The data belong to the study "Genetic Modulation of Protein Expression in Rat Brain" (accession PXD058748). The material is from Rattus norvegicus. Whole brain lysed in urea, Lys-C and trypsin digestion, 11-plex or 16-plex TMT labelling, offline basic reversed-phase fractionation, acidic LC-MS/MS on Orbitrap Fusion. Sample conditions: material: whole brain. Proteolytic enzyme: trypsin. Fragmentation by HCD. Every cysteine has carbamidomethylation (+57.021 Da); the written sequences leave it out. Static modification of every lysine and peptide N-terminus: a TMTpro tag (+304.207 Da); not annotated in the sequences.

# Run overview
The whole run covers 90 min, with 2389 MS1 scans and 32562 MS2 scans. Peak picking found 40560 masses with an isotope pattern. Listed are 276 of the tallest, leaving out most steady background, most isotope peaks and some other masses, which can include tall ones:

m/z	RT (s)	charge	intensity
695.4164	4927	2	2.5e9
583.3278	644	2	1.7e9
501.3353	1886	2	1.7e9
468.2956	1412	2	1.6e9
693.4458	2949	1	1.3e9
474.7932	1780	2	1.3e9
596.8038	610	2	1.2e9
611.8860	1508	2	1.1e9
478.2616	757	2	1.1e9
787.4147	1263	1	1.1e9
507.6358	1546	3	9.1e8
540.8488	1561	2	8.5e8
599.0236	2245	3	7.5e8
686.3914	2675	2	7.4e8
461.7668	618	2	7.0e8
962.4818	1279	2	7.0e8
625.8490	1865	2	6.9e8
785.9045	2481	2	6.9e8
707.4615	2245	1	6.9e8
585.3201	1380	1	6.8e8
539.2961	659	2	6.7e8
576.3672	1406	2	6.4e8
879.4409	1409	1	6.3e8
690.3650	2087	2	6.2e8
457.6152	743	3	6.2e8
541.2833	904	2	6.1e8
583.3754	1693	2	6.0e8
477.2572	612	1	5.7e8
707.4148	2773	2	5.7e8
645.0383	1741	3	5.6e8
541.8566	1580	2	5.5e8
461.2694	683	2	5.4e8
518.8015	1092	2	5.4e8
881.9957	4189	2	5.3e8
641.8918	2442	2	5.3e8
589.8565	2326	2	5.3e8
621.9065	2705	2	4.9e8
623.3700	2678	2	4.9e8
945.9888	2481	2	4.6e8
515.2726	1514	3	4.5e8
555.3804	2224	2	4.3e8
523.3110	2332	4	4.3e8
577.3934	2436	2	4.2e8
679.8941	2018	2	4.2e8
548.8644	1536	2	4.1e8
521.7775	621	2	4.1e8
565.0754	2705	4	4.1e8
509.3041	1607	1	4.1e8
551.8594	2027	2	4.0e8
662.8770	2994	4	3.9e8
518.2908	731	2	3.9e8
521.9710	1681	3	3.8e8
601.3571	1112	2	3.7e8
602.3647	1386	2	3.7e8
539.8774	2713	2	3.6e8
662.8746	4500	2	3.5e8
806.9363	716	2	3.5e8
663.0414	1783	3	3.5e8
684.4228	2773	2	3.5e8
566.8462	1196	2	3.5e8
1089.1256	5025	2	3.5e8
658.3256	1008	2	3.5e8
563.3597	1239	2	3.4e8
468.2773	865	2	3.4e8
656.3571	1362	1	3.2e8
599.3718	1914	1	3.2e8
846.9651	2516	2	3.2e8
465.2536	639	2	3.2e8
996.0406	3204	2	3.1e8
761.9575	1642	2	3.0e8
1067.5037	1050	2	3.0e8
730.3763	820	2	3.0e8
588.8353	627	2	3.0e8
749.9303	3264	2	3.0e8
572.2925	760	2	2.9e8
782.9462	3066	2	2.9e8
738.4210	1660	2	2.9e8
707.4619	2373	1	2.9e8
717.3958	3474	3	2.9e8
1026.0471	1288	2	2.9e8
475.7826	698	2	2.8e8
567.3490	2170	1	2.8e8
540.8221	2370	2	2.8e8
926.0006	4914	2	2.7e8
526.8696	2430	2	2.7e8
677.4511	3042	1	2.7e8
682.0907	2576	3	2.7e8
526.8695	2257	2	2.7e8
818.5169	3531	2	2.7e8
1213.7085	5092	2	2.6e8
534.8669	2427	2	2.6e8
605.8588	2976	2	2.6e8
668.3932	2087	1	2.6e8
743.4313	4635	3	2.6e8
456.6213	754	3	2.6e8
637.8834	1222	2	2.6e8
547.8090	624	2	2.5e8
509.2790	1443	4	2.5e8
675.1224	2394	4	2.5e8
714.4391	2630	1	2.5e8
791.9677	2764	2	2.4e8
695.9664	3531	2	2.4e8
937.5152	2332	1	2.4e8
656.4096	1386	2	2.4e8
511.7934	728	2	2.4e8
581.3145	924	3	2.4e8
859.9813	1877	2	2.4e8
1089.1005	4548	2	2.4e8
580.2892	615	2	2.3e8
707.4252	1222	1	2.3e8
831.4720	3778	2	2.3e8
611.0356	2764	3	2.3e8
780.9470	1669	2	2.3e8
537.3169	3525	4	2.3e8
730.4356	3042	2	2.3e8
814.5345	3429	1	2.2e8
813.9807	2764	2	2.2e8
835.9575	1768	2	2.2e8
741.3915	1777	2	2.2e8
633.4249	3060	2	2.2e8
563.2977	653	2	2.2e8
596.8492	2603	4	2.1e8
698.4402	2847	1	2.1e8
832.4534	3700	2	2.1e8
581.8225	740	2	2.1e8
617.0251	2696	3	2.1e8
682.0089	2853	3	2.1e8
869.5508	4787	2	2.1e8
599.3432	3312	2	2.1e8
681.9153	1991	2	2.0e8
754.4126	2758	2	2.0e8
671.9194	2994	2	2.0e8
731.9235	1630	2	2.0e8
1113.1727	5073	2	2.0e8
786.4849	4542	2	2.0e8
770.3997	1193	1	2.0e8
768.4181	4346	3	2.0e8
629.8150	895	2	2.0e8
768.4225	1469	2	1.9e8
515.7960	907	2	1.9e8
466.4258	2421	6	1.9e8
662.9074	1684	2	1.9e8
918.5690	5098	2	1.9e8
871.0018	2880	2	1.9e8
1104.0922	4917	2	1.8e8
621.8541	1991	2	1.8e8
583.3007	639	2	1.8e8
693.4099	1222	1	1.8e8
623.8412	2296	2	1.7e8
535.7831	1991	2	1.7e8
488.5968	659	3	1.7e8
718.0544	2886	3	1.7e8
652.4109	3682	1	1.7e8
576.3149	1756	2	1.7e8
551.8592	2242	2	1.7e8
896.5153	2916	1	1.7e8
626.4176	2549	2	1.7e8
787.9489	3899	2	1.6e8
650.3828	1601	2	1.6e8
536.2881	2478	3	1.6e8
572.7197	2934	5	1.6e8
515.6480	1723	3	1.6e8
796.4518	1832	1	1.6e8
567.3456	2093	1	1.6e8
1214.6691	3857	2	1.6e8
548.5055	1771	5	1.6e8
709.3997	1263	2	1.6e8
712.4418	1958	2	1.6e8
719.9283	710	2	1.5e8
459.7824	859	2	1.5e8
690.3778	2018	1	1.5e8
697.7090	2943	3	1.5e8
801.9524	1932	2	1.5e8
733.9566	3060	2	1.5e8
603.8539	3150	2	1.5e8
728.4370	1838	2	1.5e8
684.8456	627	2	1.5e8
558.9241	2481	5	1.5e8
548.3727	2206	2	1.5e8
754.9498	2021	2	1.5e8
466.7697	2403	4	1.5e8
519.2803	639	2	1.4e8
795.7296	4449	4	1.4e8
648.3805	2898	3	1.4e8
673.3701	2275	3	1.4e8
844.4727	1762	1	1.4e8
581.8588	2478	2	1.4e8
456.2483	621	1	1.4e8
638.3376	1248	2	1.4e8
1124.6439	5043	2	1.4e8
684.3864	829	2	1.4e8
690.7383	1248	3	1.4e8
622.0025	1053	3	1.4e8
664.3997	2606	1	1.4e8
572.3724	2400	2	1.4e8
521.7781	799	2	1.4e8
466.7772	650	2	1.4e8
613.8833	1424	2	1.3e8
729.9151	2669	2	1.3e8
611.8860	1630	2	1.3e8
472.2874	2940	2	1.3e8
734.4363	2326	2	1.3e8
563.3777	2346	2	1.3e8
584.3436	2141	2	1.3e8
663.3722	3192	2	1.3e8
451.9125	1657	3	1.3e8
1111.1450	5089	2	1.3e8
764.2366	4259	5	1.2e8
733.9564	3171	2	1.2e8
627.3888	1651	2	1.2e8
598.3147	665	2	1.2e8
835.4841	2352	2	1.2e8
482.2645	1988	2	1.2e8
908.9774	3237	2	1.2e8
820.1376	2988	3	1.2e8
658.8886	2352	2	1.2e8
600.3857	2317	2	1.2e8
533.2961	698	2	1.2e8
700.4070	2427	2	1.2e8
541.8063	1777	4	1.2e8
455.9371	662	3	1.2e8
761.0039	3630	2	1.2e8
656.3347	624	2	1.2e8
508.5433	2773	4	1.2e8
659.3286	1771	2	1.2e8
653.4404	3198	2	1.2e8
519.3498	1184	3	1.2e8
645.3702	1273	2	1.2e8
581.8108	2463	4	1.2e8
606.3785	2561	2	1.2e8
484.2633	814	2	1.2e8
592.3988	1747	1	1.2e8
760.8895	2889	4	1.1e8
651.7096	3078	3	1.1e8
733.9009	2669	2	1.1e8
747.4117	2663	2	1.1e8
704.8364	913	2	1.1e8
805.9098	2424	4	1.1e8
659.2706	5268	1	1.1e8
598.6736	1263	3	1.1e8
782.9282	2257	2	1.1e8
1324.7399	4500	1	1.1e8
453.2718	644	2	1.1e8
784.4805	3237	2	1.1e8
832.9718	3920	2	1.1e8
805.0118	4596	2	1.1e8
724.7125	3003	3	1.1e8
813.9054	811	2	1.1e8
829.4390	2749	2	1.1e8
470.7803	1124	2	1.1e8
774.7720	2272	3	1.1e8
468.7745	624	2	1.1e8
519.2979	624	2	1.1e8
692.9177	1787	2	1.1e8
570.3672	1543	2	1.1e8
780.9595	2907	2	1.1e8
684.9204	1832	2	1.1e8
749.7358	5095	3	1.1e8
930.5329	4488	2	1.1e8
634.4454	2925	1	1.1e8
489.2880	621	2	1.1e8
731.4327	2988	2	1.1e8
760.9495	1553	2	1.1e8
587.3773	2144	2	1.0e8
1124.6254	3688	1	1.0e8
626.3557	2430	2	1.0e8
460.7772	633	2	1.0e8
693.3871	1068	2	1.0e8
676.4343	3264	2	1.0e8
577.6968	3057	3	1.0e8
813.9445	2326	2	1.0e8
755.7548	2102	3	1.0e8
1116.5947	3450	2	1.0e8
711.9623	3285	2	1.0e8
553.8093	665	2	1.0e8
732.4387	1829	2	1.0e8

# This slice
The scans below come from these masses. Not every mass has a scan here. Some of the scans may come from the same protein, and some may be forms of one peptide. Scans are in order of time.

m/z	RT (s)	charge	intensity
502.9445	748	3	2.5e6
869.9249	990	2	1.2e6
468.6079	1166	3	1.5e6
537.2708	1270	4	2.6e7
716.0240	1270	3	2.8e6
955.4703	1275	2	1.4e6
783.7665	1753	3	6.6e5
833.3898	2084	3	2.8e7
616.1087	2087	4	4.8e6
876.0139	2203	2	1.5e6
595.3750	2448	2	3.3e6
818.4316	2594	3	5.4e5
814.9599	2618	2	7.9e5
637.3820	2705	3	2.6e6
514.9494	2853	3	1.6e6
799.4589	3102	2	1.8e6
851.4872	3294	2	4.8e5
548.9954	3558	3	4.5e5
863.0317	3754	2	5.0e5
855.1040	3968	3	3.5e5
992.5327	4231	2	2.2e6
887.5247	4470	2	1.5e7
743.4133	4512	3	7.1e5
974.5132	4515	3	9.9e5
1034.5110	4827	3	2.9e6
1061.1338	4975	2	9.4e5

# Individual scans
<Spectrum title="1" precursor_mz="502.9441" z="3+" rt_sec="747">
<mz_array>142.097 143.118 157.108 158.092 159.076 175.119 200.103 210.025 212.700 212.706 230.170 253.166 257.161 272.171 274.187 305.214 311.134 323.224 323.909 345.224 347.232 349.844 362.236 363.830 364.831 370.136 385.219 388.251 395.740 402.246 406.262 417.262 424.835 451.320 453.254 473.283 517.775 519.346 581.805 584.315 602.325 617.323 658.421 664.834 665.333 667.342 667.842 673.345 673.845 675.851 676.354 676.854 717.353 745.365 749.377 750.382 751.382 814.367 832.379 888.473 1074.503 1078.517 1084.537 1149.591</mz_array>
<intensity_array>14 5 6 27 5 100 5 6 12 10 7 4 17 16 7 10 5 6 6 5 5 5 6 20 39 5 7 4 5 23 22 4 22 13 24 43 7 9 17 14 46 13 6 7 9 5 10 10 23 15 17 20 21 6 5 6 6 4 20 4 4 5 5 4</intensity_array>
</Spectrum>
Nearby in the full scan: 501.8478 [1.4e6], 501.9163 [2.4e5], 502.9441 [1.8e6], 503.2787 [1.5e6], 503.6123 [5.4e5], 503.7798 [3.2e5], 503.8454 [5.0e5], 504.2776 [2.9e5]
Annotation: 175.119 y1 +R, 274.187 y2 +V, 345.224 y3 +A, 402.246 y4 +G, 473.283 y5 +A, 602.325 y6 +E, 717.353 y7 +D, 832.379 y8 +D, 406.262 b1 +T, 519.346 b2 +L, 395.740 b4++ +RD, 453.254 b5++ +D, 517.775 b6++ +E, 581.805 b8++ +AG, 617.323 b9++ +A, 157.108 y1-H2O, 158.092 y1-NH3, 257.161 y2-NH3, 385.219 y4-NH3, 584.315 y6-H2O, 814.367 y8-H2O, 1084.537 y10-NH3, 658.421 b3-NH3, 888.473 b5-NH3, 200.103 internal AGA, 305.214 whole tag
Candidate sequences:
1) TLRDDEAGAVR: secure
Protein: Tapasin-related protein (Tapbpl, A6ILT2)

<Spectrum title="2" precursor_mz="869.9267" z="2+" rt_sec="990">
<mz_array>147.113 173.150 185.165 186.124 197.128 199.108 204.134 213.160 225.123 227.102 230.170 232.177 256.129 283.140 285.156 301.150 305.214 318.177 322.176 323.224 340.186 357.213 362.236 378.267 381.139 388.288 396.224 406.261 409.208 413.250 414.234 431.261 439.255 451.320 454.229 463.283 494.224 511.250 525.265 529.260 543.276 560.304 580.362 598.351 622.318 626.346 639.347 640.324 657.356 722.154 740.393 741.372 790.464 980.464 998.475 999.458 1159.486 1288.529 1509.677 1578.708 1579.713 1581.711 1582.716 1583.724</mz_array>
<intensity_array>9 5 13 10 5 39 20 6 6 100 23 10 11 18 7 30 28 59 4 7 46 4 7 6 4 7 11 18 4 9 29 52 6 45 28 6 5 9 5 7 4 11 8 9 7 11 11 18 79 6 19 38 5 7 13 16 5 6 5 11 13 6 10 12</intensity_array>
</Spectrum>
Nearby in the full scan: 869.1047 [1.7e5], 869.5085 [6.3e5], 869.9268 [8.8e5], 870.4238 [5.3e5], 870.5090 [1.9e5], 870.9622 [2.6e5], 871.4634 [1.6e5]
Annotation: 451.320 y1 +K, 580.362 y2 +E, 740.393 y3 +C, 998.475 y5 +EE, 406.261 b1 +T, 463.283 b2 +G, 626.346 b3 +Y, 741.372 b4 +D, 999.458 b6 +EE, 1159.486 b7 +C, 1288.529 b8 +E, 980.464 y5-H2O, 378.267 a1, 598.351 a3, 305.214 whole tag
Candidate sequences:
1) TGYDEECEK: secure
Protein: Sodium- and chloride-dependent transporter XTRP3 (Slc6a20, Q64093)

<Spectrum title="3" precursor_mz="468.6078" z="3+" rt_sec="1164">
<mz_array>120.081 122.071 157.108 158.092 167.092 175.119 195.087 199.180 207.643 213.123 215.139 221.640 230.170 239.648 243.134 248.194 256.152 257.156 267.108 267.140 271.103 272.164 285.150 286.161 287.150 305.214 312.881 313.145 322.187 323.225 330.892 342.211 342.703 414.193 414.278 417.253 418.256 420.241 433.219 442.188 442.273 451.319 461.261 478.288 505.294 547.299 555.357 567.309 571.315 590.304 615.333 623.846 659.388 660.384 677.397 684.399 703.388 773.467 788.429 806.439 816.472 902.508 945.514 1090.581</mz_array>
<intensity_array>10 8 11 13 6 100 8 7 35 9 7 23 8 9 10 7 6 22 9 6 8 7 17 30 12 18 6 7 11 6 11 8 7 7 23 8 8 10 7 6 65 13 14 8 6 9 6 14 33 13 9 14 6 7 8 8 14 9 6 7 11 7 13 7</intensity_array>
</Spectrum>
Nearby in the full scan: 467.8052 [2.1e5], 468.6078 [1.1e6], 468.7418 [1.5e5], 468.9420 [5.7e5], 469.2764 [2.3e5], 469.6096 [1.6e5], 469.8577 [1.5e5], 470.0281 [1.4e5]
Annotation: 175.119 y1 +R, 478.288 y3 +FR, 239.648 y3++, 417.253 y6++ +LIE, 442.273 b1 +H, 221.640 b1++, 571.315 b2 +E, 286.161 b2++, 684.399 b3 +L, 342.703 b3++, 157.108 y1-H2O, 158.092 y1-NH3, 461.261 y3-NH3, 590.304 y4-NH3, 703.388 y5-NH3, 816.472 y6-NH3, 945.514 y7-NH3, 414.278 a1, 215.139 internal EL-CO, 243.134 internal EL, 433.219 internal EFR, 120.081 F immonium, 305.214 whole tag
Candidate sequences:
1) HELIEFRR: probable
Protein: Clathrin heavy chain 1 (Cltc, P11442)

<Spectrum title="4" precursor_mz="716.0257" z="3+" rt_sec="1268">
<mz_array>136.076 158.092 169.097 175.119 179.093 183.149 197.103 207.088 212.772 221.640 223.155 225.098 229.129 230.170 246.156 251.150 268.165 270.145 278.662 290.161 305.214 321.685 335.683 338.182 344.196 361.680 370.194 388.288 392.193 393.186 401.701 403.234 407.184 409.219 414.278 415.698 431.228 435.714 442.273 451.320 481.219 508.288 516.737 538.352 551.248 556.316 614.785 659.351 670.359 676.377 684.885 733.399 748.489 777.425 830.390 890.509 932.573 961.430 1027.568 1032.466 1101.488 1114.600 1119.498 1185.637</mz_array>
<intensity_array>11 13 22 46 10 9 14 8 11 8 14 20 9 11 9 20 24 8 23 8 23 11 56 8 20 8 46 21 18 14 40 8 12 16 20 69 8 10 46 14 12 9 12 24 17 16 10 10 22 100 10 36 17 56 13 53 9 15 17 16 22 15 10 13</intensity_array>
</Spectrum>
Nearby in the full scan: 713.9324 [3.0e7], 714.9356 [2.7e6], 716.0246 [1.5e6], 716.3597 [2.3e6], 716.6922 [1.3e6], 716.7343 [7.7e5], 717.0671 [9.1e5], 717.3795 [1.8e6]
Annotation: 175.119 y1 +R, 246.156 y2 +A, 409.219 y3 +Y, 508.288 y4 +V, 676.377 y6 +PA, 777.425 y7 +T, 890.509 y8 +L, 1027.568 y9 +H, 1114.600 y10 +S, 1185.637 y11 +A, 442.273 b1 +H, 221.640 b1++, 556.316 b2 +N, 278.662 b2++, 670.359 b3 +N, 335.683 b3++, 830.390 b4 +C, 415.698 b4++, 961.430 b5 +M, 481.219 b5++, 1032.466 b6 +A, 516.737 b6++, 1119.498 b7 +S, 158.092 y1-NH3, 229.129 y2-NH3, 392.193 y3-NH3, 659.351 y6-NH3, 407.184 b4-NH3++, 1101.488 b7-H2O, 551.248 b7-H2O++, 414.278 a1, 169.097 internal PA, 197.103 internal SH-CO, 207.088 internal SH-H2O, 223.155 internal HL-CO, 225.098 internal SH, 251.150 internal HL, 268.165 internal PAV, 270.145 internal TPA, 338.182 internal SHL, 431.228 internal PAVY, 136.076 Y immonium, 305.214 whole tag
Candidate sequences:
1) HNNCMASHLTPAVYAR: secure
Protein: Creatine kinase U-type, mitochondrial (Ckmt1, P25809)

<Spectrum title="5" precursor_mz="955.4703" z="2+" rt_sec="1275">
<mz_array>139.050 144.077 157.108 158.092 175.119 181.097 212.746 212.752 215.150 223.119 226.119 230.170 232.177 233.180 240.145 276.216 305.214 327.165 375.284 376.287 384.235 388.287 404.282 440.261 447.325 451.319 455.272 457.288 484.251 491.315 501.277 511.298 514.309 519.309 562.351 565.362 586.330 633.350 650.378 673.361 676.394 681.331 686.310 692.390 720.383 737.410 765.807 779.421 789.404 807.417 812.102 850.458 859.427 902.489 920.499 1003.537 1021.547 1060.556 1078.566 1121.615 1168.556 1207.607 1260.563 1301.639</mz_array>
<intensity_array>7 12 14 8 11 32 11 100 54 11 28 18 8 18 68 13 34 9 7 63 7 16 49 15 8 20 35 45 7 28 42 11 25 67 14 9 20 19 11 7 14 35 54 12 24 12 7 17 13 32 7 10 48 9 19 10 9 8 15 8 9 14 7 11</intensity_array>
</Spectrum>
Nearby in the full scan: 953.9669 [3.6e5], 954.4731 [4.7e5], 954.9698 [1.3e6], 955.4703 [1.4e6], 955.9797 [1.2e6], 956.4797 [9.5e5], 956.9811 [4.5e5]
Annotation: 175.119 y1 +R, 404.282 b1 +V, 519.309 b2 +D, 633.350 b3 +N, 720.383 b4 +S, 807.417 b5 +S, 920.499 b6 +L, 1021.547 b7 +T, 1078.566 b8 +G, 1207.607 b9 +E, 157.108 y1-H2O, 158.092 y1-NH3, 686.310 y6-NH3, 1260.563 y12-NH3, 789.404 b5-H2O, 902.489 b6-H2O, 1003.537 b7-H2O, 1060.556 b8-H2O, 376.287 a1, 491.315 a2, 692.390 a4, 779.421 a5, 305.214 whole tag
Candidate sequences:
1) VDNSSLTGESEPQSR: secure
Protein: Sodium/potassium-transporting ATPase subunit alpha-4 (Atp1a4, Q64541)

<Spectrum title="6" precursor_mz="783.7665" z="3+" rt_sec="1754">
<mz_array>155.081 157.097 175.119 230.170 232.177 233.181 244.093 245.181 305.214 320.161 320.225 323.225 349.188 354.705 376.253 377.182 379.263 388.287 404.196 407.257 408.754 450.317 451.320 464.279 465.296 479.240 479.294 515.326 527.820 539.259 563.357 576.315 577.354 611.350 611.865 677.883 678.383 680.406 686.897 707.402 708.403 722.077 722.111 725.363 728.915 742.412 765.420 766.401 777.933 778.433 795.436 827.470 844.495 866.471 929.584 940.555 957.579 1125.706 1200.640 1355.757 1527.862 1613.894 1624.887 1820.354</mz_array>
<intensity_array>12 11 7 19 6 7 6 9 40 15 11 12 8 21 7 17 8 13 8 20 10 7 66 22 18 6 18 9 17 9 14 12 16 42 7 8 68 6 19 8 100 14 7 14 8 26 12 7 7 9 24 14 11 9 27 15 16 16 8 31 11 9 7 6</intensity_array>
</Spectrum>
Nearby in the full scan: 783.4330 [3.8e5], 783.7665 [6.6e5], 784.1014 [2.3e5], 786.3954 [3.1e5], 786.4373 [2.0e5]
Annotation: 451.320 y1 +K, 611.350 y2 +C, 708.403 y3 +P, 354.705 y3++, 795.436 y4 +S, 866.471 y5 +A, 376.253 b1 +A, 844.495 b5, 957.579 b6 +L, 479.294 b6++, 527.820 b7++ +P, 577.354 b8++ +V, 1355.757 b10 +SD, 678.383 b10++, 742.412 b11++ +Q, 777.933 b12++ +A, 515.326 b2-NH3, 827.470 b5-NH3, 940.555 b6-NH3, 611.865 b9-H2O++, 929.584 a6, 244.093 internal DQ, 305.214 whole tag, 778.433 b12++ isotope
Candidate sequences:
1) ARPSQLPVSDQASPCK: secure
Protein: Neuronal acetylcholine receptor subunit alpha-4 (Chrna4, P09483)

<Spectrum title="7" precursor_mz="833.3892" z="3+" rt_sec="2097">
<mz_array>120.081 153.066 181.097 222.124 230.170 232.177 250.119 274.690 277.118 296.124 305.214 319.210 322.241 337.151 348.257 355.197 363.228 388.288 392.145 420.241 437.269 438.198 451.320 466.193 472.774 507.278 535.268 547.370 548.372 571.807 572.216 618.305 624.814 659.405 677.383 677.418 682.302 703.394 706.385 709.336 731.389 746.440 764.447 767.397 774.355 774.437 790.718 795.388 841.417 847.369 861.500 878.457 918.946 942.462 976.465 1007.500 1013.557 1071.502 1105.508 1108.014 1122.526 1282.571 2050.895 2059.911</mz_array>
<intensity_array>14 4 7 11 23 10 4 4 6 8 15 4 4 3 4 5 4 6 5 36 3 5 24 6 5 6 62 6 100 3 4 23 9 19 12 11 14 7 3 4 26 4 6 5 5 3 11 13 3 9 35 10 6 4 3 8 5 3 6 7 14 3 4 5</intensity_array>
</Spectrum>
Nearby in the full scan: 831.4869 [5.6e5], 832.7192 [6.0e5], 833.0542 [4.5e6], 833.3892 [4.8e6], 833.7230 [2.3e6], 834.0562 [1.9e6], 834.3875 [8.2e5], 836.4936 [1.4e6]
Annotation: 451.320 y1 +K, 548.372 y2 +P, 274.690 y2++, 677.418 y3 +E, 764.447 y4 +S, 861.500 y5 +P, 420.241 b1 +D, 535.268 b2 +D, 682.302 b3 +M[Oxidation], 795.388 b4 +I, 942.462 b5 +F, 1071.502 b6 +E, 659.405 y3-H2O, 746.440 y4-H2O, 618.305 b3-CH4SO, 731.389 b4-CH4SO, 878.457 b5-CH4SO, 1007.500 b6-CH4SO, 1122.526 b7-CH4SO, 507.278 a2, 767.397 a4, 277.118 internal FE, 392.145 internal FED, 120.081 F immonium, 305.214 whole tag
Candidate sequences:
1) DDM[Oxidation]IFEDCGSM[Oxidation]PSEPK: probable
Protein: Sodium/potassium-transporting ATPase subunit beta-1 (Atp1b1, P07340)

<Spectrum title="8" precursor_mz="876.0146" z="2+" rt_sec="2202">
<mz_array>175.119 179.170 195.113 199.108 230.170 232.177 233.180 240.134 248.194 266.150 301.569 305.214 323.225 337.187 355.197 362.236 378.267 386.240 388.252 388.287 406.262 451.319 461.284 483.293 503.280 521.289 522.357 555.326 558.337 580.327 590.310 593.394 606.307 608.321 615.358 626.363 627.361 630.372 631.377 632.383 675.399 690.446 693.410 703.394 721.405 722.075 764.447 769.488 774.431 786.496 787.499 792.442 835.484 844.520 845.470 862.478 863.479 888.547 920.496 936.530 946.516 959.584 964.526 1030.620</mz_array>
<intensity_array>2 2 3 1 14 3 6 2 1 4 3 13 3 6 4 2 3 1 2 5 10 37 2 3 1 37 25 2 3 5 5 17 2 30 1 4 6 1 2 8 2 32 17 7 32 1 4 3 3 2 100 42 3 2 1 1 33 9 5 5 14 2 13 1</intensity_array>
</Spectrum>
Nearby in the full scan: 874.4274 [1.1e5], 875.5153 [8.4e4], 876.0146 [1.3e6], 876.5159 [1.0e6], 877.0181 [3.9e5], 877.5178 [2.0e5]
Annotation: 451.319 y1 +K, 522.357 y2 +A, 593.394 y3 +A, 690.446 y4 +P, 787.499 y5 +P, 888.547 y6 +T, 959.584 y7 +A, 1030.620 y8 +A, 406.262 b1 +T, 521.289 b2 +D, 608.321 b3 +S, 721.405 b4 +L, 792.442 b5 +A, 863.479 b6 +A, 964.526 b7 +T, 503.280 b2-H2O, 590.310 b3-H2O, 703.394 b4-H2O, 774.431 b5-H2O, 845.470 b6-H2O, 946.516 b7-H2O, 378.267 a1, 580.327 a3, 693.410 a4, 764.447 a5, 835.484 a6, 936.530 a7, 195.113 internal PP, 199.108 internal TP, 240.134 internal PAA, 266.150 internal PPA, 337.187 internal PPAA, 305.214 whole tag
Candidate sequences:
1) TDSLAATPPAAK: secure
Protein: Insulin receptor substrate 2 (Irs2, F1MAL5)

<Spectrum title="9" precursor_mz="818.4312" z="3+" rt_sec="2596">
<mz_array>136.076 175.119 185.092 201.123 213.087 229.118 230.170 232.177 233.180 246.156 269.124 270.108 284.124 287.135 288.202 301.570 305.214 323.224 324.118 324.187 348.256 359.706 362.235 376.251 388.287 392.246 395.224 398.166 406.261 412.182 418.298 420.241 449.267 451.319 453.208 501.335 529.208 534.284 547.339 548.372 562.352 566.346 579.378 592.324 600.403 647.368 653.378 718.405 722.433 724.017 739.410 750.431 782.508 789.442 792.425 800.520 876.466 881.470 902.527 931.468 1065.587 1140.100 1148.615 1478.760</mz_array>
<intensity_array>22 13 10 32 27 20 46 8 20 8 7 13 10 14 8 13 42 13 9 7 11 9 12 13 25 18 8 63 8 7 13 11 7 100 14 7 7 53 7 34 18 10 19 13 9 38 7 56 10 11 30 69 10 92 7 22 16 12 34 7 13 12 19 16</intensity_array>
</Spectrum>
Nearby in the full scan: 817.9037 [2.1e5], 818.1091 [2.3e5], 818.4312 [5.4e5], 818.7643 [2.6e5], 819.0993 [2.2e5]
Annotation: 451.319 y1 +K, 579.378 y2 +Q, 739.410 y3 +C, 876.466 y4 +H, 362.235 b1 +G, 534.284 b3 +GD, 647.368 b4 +L, 718.405 b5 +A, 789.442 b6 +A, 902.527 b7 +I, 1065.587 b8 +Y, 562.352 y2-NH3, 284.124 internal PDA, 412.182 internal PDAQ, 136.076 Y immonium, 305.214 whole tag
Candidate sequences:
1) GGDLAAIYTPDAQHCQK: secure
Protein: Plasma kallikrein (Klkb1, P14272)

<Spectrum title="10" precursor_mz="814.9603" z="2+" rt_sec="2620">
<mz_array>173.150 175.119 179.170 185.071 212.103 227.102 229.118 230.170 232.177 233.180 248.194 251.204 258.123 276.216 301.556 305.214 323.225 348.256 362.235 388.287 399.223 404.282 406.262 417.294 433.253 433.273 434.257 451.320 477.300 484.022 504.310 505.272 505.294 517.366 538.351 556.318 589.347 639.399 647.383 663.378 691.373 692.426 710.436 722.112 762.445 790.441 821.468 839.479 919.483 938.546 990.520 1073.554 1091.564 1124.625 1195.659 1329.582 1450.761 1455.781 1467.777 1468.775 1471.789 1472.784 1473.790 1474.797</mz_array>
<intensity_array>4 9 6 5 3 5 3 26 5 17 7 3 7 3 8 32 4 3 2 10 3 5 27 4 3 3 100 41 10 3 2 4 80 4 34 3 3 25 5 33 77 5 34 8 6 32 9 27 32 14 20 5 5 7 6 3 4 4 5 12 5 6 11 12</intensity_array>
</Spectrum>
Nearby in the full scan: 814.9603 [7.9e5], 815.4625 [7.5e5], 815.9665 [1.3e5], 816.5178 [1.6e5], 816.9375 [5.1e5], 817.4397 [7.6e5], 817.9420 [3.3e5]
Annotation: 451.320 y1 +K, 538.351 y2 +S, 639.399 y3 +T, 710.436 y4 +A, 839.479 y5 +E, 938.546 y6 +V, 1124.625 y7 +W, 1195.659 y8 +A, 434.257 b1 +E, 505.294 b2 +A, 691.373 b3 +W, 790.441 b4 +V, 919.483 b5 +E, 990.520 b6 +A, 1091.564 b7 +T, 692.426 y4-H2O, 821.468 y5-H2O, 1073.554 b7-H2O, 406.262 a1, 477.300 a2, 663.378 a3, 762.445 a4, 229.118 internal VE, 258.123 internal AW, 305.214 whole tag
Candidate sequences:
1) EAWVEATSK: secure
Protein: DNA topoisomerase (Top3b, D4A9Z2)

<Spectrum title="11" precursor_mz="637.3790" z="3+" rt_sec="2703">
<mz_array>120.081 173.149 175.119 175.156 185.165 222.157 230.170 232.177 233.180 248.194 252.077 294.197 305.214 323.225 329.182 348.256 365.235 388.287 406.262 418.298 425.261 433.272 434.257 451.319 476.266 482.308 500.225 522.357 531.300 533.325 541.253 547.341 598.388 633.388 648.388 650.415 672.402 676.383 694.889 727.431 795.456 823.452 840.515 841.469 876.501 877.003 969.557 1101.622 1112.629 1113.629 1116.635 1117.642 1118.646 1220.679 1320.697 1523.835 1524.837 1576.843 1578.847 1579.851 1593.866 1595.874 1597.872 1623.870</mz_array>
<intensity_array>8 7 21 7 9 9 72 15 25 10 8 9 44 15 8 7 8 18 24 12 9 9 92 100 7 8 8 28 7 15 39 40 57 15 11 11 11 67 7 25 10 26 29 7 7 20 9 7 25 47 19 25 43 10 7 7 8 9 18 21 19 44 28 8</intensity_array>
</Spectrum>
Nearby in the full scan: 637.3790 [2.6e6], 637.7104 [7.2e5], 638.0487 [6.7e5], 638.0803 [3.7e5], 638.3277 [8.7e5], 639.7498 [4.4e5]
Annotation: 451.319 y1 +K, 522.357 y2 +A, 650.415 y3 +Q, 418.298 b1 +L, 533.325 b2 +D, 694.889 b9++, 633.388 y3-NH3, 672.402 b3-NH3, 305.214 whole tag
Candidate sequences:
1) LDRLEETVQAK: probable
Protein: Coronin-1A (Coro1a, Q91ZN1)

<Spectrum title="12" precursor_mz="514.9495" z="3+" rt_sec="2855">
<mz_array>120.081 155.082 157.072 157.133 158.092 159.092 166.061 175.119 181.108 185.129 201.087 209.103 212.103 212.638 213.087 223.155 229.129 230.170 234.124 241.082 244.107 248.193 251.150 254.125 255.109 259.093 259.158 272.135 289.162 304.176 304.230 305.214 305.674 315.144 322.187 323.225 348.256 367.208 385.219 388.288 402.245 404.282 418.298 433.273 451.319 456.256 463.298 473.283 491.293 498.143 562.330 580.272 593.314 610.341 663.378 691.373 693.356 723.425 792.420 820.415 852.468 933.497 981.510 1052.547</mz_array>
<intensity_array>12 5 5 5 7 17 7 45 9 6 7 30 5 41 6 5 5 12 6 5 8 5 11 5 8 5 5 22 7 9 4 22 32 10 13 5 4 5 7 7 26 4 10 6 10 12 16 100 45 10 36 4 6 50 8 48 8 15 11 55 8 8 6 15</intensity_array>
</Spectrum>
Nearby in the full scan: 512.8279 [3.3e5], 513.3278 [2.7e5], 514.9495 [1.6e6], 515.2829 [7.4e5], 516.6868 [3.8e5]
Annotation: 175.119 y1 +R, 289.162 y2 +N, 402.245 y3 +L, 473.283 y4 +A, 610.341 y5 +H, 305.674 y5++, 723.425 y6 +L, 852.468 y7 +E, 981.510 y8 +E, 1052.547 y9 +A, 491.293 b1 +W, 562.330 b2 +A, 691.373 b3 +E, 820.415 b4 +E, 933.497 b5 +L, 158.092 y1-NH3, 272.135 y2-NH3, 385.219 y3-NH3, 456.256 y4-NH3, 593.314 y5-NH3, 463.298 a1, 663.378 a3, 792.420 a4, 157.133 internal AL-CO, 181.108 internal HA-CO, 185.129 internal AL, 201.087 internal AE, 209.103 internal HA, 223.155 internal LH-CO, 241.082 internal EE-H2O, 251.150 internal LH, 259.093 internal EE, 322.187 internal LHA, 159.092 W immonium, 305.214 whole tag
Candidate sequences:
1) WAEELHALNR: secure
Protein: Protein arginine methyltransferase 9 (Prmt9, A0A8I6AMT6)

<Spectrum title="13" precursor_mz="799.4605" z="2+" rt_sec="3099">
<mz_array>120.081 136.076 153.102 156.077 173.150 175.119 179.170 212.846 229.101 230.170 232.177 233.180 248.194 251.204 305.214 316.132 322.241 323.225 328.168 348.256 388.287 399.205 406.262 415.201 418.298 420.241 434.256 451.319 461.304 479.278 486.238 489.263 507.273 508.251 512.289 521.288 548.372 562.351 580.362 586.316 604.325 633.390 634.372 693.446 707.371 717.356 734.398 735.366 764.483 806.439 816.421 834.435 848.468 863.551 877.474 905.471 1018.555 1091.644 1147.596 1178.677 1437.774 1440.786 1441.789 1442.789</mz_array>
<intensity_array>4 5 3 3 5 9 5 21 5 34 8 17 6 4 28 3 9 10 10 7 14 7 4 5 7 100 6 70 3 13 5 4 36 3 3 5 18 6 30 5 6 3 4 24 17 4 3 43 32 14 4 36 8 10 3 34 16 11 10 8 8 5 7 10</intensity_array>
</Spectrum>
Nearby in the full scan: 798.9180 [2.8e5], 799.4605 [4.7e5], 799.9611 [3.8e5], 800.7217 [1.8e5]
Annotation: 451.319 y1 +K, 580.362 y2 +E, 693.446 y3 +L, 764.483 y4 +A, 863.551 y5 +V, 1091.644 y7 +PM, 1178.677 y8 +S, 420.241 b1 +D, 507.273 b2 +S, 604.325 b3 +P, 735.366 b4 +M, 834.435 b5 +V, 905.471 b6 +A, 1018.555 b7 +L, 1147.596 b8 +E, 562.351 y2-H2O, 489.263 b2-H2O, 586.316 b3-H2O, 717.356 b4-H2O, 816.421 b5-H2O, 479.278 a2, 707.371 a4, 806.439 a5, 877.474 a6, 229.101 internal PM, 316.132 internal SPM, 328.168 internal PMV, 399.205 internal PMVA, 415.201 internal SPMV, 512.289 internal PMVAL, 305.214 whole tag
Candidate sequences:
1) DSPMVALEK: secure
Protein: Adenylate cyclase type 3 (Adcy3, P21932)

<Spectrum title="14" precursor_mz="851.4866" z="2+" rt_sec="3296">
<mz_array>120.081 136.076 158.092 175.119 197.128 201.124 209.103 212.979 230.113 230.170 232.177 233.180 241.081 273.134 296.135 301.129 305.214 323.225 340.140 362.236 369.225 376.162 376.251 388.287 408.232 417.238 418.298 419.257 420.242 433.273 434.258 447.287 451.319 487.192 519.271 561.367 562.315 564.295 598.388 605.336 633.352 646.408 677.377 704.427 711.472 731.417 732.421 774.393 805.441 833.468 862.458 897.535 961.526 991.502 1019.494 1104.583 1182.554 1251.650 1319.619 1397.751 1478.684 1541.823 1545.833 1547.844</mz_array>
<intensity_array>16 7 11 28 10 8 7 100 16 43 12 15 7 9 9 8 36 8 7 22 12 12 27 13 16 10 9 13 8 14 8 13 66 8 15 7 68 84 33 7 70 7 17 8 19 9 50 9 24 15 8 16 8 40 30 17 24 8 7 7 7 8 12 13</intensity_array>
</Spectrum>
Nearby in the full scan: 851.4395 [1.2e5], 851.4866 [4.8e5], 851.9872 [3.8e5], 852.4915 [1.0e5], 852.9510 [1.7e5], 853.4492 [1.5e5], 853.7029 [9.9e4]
Annotation: 451.319 y1 +K, 598.388 y2 +F, 711.472 y3 +L, 897.535 y5 +GE, 362.236 b1 +G, 564.295 b3 +SD, 677.377 b4 +L, 805.441 b5 +Q, 862.458 b6 +G, 991.502 b7 +E, 1104.583 b8 +L, 1251.650 b9 +F, 120.081 F immonium, 305.214 whole tag
Candidate sequences:
1) GSDLQGELFK: secure
Protein: Mitogen-activated protein kinase 4 (Mapk4, Q63454)

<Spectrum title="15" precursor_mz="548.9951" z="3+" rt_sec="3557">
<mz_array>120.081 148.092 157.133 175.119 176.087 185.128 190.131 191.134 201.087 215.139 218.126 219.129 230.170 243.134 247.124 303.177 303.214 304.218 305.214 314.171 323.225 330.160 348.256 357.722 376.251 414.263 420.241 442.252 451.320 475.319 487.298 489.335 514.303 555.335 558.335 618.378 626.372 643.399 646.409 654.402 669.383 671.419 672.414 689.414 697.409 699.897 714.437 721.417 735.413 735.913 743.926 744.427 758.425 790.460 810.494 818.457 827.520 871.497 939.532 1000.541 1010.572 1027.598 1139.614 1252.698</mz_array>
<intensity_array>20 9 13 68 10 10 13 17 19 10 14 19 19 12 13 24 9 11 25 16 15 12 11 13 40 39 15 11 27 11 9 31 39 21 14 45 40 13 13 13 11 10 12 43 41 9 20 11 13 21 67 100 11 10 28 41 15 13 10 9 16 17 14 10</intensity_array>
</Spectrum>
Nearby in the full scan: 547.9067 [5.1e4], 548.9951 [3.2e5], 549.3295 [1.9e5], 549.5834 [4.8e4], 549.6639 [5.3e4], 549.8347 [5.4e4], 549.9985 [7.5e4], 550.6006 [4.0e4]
Annotation: 175.119 y1 +R, 303.177 y2 +Q, 643.399 y5 +ALR, 714.437 y6 +A, 357.722 y6++, 827.520 y7 +L, 414.263 y7++, 1027.598 y9 +AE, 514.303 y9++, 376.251 b1 +A, 489.335 b2 +L, 618.378 b3 +E, 689.414 b4 +A, 818.457 b5 +E, 442.252 y3-NH3, 555.335 y4-NH3, 626.372 y5-NH3, 697.409 y6-NH3, 810.494 y7-NH3, 939.532 y8-NH3, 1010.572 y9-NH3, 1139.614 y10-NH3, 1252.698 y11-NH3, 348.256 a1, 790.460 a5, 157.133 internal LA-CO, 185.128 internal LA, 201.087 internal EA, 215.139 internal LE-CO, 243.134 internal LE, 314.171 internal LEA, 305.214 whole tag
Candidate sequences:
1) ALEAELAALRQR: secure
Protein: Alpha-internexin (Ina, P23565)

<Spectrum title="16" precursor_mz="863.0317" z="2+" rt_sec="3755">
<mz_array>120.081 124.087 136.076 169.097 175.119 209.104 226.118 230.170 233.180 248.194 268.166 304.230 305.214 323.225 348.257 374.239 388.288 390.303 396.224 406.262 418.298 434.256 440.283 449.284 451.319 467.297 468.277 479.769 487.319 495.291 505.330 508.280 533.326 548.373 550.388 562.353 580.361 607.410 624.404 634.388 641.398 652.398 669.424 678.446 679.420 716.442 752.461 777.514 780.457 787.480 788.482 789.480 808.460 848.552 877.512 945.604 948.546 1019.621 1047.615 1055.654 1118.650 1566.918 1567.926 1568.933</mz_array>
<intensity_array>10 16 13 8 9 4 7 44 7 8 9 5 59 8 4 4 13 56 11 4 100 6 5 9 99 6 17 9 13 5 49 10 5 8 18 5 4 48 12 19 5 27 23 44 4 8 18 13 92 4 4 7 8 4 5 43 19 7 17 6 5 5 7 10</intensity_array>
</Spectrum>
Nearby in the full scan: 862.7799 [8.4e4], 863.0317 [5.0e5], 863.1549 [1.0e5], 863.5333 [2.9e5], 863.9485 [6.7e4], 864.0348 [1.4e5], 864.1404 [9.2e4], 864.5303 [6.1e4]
Annotation: 451.319 y1 +K, 550.388 y2 +V, 607.410 y3 +G, 678.446 y4 +A, 777.514 y5 +V, 848.552 y6 +A, 945.604 y7 +P, 418.298 b1 +I, 505.330 b2 +S, 652.398 b3 +F, 780.457 b4 +Q, 877.512 b5 +P, 948.546 b6 +A, 1047.615 b7 +V, 1118.650 b8 +A, 487.319 b2-H2O, 634.388 b3-H2O, 390.303 a1, 624.404 a3, 752.461 a4, 1019.621 a7, 169.097 internal PA, 226.118 internal QP, 268.166 internal PAV, 396.224 internal QPAV, 495.291 internal PAVAGV, 120.081 F immonium, 305.214 whole tag
Candidate sequences:
1) ISFQPAVAGVK: secure
Protein: Integral membrane protein 2C (Itm2c, Q5PQL7)

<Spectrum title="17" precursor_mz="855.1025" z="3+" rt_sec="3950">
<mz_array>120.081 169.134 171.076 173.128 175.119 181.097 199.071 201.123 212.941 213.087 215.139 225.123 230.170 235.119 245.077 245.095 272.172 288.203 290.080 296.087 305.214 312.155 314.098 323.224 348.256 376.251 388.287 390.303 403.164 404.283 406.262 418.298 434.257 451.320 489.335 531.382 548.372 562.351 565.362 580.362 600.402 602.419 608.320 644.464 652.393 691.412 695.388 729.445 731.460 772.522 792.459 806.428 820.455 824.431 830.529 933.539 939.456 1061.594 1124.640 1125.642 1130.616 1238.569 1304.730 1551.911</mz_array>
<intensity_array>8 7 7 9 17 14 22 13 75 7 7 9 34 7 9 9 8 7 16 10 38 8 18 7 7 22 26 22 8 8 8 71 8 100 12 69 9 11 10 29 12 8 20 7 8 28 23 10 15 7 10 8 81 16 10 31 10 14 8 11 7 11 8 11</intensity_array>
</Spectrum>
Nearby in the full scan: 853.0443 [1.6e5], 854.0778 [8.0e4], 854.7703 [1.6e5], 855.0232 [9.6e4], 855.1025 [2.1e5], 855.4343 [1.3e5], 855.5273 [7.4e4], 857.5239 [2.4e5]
Annotation: 451.320 y1 +K, 580.362 y2 +E, 695.388 y3 +D, 824.431 y4 +E, 939.456 y5 +D, 418.298 b1 +L, 531.382 b2 +L, 691.412 b3 +C, 820.455 b4 +E, 933.539 b5 +L, 1061.594 b6 +Q, 562.351 y2-H2O, 806.428 y4-H2O, 1238.569 y8-CH4SO, 1130.616 b7-H2O, 390.303 a1, 792.459 a4, 173.128 internal SI-CO, 201.123 internal SI, 245.077 internal ED, 290.080 internal CE, 403.164 internal LCE, 305.214 whole tag
Candidate sequences:
1) LLCELQSIM[Oxidation]SEDEDEK: probable
Protein: Swi5-dependent recombination DNA repair protein 1 homolog (Sfr1, Q6TXG9)

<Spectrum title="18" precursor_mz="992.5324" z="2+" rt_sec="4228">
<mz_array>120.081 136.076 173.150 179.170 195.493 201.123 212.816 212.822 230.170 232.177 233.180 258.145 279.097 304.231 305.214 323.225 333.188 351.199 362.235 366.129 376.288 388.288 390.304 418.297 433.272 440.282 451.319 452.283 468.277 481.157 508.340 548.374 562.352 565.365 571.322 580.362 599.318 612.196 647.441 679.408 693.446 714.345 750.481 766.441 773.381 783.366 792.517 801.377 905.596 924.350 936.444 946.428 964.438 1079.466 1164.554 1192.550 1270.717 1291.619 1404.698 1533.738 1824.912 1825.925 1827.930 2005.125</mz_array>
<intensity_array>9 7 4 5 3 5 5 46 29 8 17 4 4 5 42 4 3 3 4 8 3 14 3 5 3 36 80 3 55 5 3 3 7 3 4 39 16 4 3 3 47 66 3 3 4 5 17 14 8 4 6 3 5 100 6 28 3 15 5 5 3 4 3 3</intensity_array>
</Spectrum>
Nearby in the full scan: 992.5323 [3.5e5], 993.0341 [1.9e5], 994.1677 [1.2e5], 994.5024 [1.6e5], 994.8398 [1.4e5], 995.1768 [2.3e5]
Annotation: 451.319 y1 +K, 580.362 y2 +E, 693.446 y3 +L, 792.517 y4 +V, 905.596 y5 +I, 1270.717 y8 +SYD, 468.277 b1 +Y, 599.318 b2 +M, 714.345 b3 +D, 801.377 b4 +S, 964.438 b5 +Y, 1079.466 b6 +D, 1192.550 b7 +I, 1291.619 b8 +V, 1404.698 b9 +L, 1533.738 b10 +E, 562.352 y2-H2O, 783.366 b4-H2O, 946.428 b5-H2O, 440.282 a1, 571.322 a2, 773.381 a4, 936.444 a5, 1164.554 a7, 279.097 internal YD, 366.129 internal DSY, 481.157 internal DSYD, 136.076 Y immonium, 305.214 whole tag
Candidate sequences:
1) YMDSYDIVLEK: secure
Protein: 7-methylguanosine phosphate-specific 5'-nucleotidase (Nt5c3b, Q6AYP7)

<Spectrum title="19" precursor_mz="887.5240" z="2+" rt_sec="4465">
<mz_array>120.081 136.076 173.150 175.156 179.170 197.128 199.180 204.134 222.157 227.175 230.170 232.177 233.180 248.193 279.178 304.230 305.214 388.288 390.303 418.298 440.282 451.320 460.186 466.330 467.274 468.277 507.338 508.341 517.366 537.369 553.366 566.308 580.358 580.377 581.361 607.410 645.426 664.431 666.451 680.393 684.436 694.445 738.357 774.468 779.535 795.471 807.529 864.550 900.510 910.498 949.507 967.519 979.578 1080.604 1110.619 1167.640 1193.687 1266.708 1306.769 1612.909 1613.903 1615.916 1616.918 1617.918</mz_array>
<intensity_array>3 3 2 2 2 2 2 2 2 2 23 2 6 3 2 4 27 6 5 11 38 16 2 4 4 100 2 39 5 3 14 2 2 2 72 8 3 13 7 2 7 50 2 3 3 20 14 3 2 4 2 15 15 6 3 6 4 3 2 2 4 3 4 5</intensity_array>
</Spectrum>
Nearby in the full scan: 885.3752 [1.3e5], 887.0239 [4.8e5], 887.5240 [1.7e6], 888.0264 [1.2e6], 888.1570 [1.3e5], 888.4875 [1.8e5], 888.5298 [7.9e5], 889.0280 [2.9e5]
Annotation: 451.320 y1 +K, 508.341 y2 +G, 607.410 y3 +V, 664.431 y4 +G, 795.471 y5 +M, 910.498 y6 +D, 967.519 y7 +G, 1080.604 y8 +I, 1193.687 y9 +I, 1306.769 y10 +I, 468.277 b1 +Y, 581.361 b2 +I, 694.445 b3 +I, 807.529 b4 +I, 864.550 b5 +G, 979.578 b6 +D, 1110.619 b7 +M, 1167.640 b8 +G, 1266.708 b9 +V, 949.507 y7-H2O, 440.282 a1, 553.366 a2, 666.451 a3, 779.535 a4, 199.180 internal II-CO, 227.175 internal II, 136.076 Y immonium, 305.214 whole tag
Candidate sequences:
1) YIIIGDMGVGK: secure
Protein: Ras-related protein Rab-14 (Rab14, P61107)

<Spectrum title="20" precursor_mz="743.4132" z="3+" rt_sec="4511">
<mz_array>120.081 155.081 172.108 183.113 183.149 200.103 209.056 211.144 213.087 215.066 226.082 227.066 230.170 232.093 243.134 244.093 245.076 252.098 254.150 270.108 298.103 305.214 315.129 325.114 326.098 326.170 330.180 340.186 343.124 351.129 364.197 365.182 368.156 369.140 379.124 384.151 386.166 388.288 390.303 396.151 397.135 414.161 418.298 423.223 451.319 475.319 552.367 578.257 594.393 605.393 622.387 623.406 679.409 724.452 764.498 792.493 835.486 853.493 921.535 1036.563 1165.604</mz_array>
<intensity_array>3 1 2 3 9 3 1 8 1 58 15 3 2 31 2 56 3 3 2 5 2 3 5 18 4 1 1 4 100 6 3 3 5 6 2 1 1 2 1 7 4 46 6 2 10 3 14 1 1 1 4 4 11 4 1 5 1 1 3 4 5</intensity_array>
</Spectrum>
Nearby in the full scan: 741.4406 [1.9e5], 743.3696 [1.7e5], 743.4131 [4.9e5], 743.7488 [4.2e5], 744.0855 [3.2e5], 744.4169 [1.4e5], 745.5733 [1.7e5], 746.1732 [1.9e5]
Annotation: 451.319 y1 +K, 552.367 y2 +T, 623.406 y3 +A, 724.452 y4 +T, 853.493 y5 +E, 418.298 b1 +L, 475.319 b2 +G, 622.387 b3 +F, 679.409 b4 +G, 792.493 b5 +L, 921.535 b6 +E, 1036.563 b7 +D, 1165.604 b8 +E, 605.393 y3-H2O, 835.486 y5-H2O, 390.303 a1, 594.393 a3, 764.498 a5, 120.081 F immonium, 305.214 whole tag
Candidate sequences:
1) LGFGLEDEPLETATK: secure
Protein: Erlin-2 (Erlin2, B5DEH2)

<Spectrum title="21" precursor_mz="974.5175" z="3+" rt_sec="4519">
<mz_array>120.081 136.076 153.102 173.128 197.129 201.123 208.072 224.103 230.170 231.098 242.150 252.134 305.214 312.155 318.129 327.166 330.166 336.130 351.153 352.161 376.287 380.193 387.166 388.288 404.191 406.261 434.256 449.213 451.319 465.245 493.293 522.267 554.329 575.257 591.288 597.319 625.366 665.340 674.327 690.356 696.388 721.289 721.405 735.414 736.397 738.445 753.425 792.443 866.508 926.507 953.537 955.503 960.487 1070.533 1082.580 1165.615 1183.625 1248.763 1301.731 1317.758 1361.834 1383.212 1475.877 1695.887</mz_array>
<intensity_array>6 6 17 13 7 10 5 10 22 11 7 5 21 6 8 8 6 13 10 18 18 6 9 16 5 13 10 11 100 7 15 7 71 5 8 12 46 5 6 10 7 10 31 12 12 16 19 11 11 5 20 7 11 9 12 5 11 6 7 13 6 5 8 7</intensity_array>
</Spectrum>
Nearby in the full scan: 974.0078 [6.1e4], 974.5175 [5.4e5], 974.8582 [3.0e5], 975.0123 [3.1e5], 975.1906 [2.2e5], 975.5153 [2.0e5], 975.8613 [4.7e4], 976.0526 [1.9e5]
Annotation: 451.319 y1 +K, 1248.763 y8, 1361.834 y9 +I, 1475.877 y10 +N, 738.445 y10++, 926.507 y13++ +NFD, 406.261 b1 +T, 493.293 b2 +S, 721.405 b4 +ID, 792.443 b5 +A, 955.503 b6 +Y, 1070.533 b7 +D, 120.081 F immonium, 136.076 Y immonium, 305.214 whole tag
Candidate sequences:
1) TSIDAYDNFDNISLAQRLEK: secure
Protein: Clathrin heavy chain 1 (Cltc, P11442)

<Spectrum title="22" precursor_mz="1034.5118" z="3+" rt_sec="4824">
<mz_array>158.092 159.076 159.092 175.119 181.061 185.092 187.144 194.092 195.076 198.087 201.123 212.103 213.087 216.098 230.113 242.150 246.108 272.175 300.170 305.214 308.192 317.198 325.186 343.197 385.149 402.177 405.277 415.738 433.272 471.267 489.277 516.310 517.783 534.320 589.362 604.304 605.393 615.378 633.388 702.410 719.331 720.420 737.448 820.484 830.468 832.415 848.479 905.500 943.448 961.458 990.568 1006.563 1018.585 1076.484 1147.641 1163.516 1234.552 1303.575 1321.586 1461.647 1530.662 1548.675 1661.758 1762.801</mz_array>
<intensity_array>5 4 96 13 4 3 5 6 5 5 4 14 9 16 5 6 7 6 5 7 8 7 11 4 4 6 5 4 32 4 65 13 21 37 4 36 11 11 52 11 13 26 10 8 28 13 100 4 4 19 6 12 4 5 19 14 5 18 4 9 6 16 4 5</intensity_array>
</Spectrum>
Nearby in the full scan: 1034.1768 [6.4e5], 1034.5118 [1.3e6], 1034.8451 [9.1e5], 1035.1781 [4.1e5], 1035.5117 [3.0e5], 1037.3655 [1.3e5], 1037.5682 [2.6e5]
Annotation: 175.119 y1 +R, 489.277 y4 +SQV, 604.304 y5 +D, 719.331 y6 +D, 832.415 y7 +L, 961.458 y8 +E, 1076.484 y9 +D, 1163.516 y10 +S, 1234.552 y11 +A, 1321.586 y12 +S, 433.272 b1 +Q, 534.320 b2 +T, 633.388 b3 +V, 720.420 b4 +S, 848.479 b5 +Q, 1147.641 b7 +WL, 158.092 y1-NH3, 471.267 y4-H2O, 943.448 y8-H2O, 1303.575 y12-H2O, 1461.647 y14-CH4SO, 1548.675 y15-CH4SO, 1661.758 y16-CH4SO, 1762.801 y17-CH4SO, 516.310 b2-H2O, 615.378 b3-H2O, 702.410 b4-H2O, 830.468 b5-H2O, 405.277 a1, 605.393 a3, 820.484 a5, 159.076 internal SA, 198.087 internal SQ-H2O, 201.123 internal TV, 212.103 internal QT-H2O, 216.098 internal SQ, 230.113 internal QT, 242.150 internal LQ, 246.108 internal SAS, 272.175 internal WL-CO, 300.170 internal WL, 325.186 internal LQT-H2O, 343.197 internal LQT, 402.177 internal SQW, 159.092 W immonium, 305.214 whole tag
Candidate sequences:
1) QTVSQWLQTLSGM[Oxidation]SASDELDDSQVR: probable
Protein: Vacuolar protein sorting-associated protein 28 homolog (Vps28, B5DEN9)

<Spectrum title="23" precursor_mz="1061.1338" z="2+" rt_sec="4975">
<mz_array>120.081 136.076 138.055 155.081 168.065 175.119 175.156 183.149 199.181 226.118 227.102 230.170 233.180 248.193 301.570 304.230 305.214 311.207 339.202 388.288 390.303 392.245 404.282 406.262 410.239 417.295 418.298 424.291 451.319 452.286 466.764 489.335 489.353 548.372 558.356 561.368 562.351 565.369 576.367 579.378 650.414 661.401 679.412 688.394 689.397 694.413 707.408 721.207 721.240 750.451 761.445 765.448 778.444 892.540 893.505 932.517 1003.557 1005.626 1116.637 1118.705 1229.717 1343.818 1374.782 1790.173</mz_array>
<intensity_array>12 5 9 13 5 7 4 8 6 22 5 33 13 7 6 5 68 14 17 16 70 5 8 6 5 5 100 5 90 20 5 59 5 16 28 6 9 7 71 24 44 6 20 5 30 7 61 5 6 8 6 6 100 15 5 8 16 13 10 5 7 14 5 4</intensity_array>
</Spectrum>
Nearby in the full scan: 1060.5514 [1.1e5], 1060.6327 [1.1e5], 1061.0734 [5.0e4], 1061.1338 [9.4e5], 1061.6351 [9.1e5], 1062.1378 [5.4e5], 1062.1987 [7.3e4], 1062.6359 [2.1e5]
Annotation: 451.319 y1 +K, 579.378 y2 +Q, 650.414 y3 +A, 892.540 y5 +LE, 1005.626 y6 +L, 1118.705 y7 +L, 1343.818 y10 +PGA, 418.298 b1 +I, 489.335 b2 +A, 576.367 b3 +S, 707.408 b4 +M, 778.444 b5 +A, 932.517 b7 +PG, 1003.557 b8 +A, 1116.637 b9 +L, 1229.717 b10 +L, 561.368 y2-H2O, 562.351 y2-NH3, 761.445 y4-H2O, 558.356 b3-H2O, 689.397 b4-H2O, 390.303 a1, 548.372 a3, 679.412 a4, 750.451 a5, 155.081 internal PG, 226.118 internal APG, 339.202 internal PGAL, 452.286 internal PGALL, 565.369 internal PGALLL, 305.214 whole tag
Candidate sequences:
1) IASMAPGALLLEAQK: secure
Protein: Vacuolar protein sorting-associated protein 16 homolog (Vps16, A6HQ90)

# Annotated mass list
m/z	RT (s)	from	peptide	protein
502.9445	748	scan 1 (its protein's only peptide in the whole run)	TLRDDEAGAVR	Tapbpl (rests on one peptide)
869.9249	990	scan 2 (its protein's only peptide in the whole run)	TGYDEECEK	Slc6a20 (rests on one peptide)
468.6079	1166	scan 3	HELIEFRR	Cltc
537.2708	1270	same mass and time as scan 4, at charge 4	HNNCMASHLTPAVYAR	Ckmt1
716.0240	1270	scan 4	HNNCMASHLTPAVYAR	Ckmt1
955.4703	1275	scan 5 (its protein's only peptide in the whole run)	VDNSSLTGESEPQSR	Atp1a4 (rests on one peptide)
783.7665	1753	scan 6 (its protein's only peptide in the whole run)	ARPSQLPVSDQASPCK	Chrna4 (rests on one peptide)
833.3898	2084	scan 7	DDM[Oxidation]IFEDCGSM[Oxidation]PSEPK	Atp1b1
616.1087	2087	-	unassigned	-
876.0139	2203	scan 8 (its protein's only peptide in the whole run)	TDSLAATPPAAK	Irs2 (rests on one peptide)
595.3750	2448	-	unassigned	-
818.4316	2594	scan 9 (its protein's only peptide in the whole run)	GGDLAAIYTPDAQHCQK	Klkb1 (rests on one peptide)
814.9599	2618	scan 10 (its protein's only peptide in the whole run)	EAWVEATSK	Top3b (rests on one peptide)
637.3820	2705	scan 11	LDRLEETVQAK	Coro1a
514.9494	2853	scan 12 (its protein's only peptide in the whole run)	WAEELHALNR	Prmt9 (rests on one peptide)
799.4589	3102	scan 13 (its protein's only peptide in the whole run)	DSPMVALEK	Adcy3 (rests on one peptide)
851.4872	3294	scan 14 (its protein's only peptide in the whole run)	GSDLQGELFK	Mapk4 (rests on one peptide)
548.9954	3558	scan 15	ALEAELAALRQR	Ina
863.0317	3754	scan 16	ISFQPAVAGVK	Itm2c
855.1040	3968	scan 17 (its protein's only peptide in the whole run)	LLCELQSIM[Oxidation]SEDEDEK	Sfr1 (rests on one peptide)
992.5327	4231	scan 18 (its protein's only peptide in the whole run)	YMDSYDIVLEK	Nt5c3b (rests on one peptide)
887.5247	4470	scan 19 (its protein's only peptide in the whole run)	YIIIGDMGVGK	Rab14 (rests on one peptide)
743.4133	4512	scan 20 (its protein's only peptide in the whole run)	LGFGLEDEPLETATK	Erlin2 (rests on one peptide)
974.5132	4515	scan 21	TSIDAYDNFDNISLAQRLEK	Cltc
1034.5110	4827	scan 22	QTVSQWLQTLSGM[Oxidation]SASDELDDSQVR	Vps28
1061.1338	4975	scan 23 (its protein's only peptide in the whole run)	IASMAPGALLLEAQK	Vps16 (rests on one peptide)

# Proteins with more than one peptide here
- Scans 3 and 21: 2 peptides of Clathrin heavy chain 1 (Cltc, P11442). These scans cover residues 1482-1509 of its 1675 residues.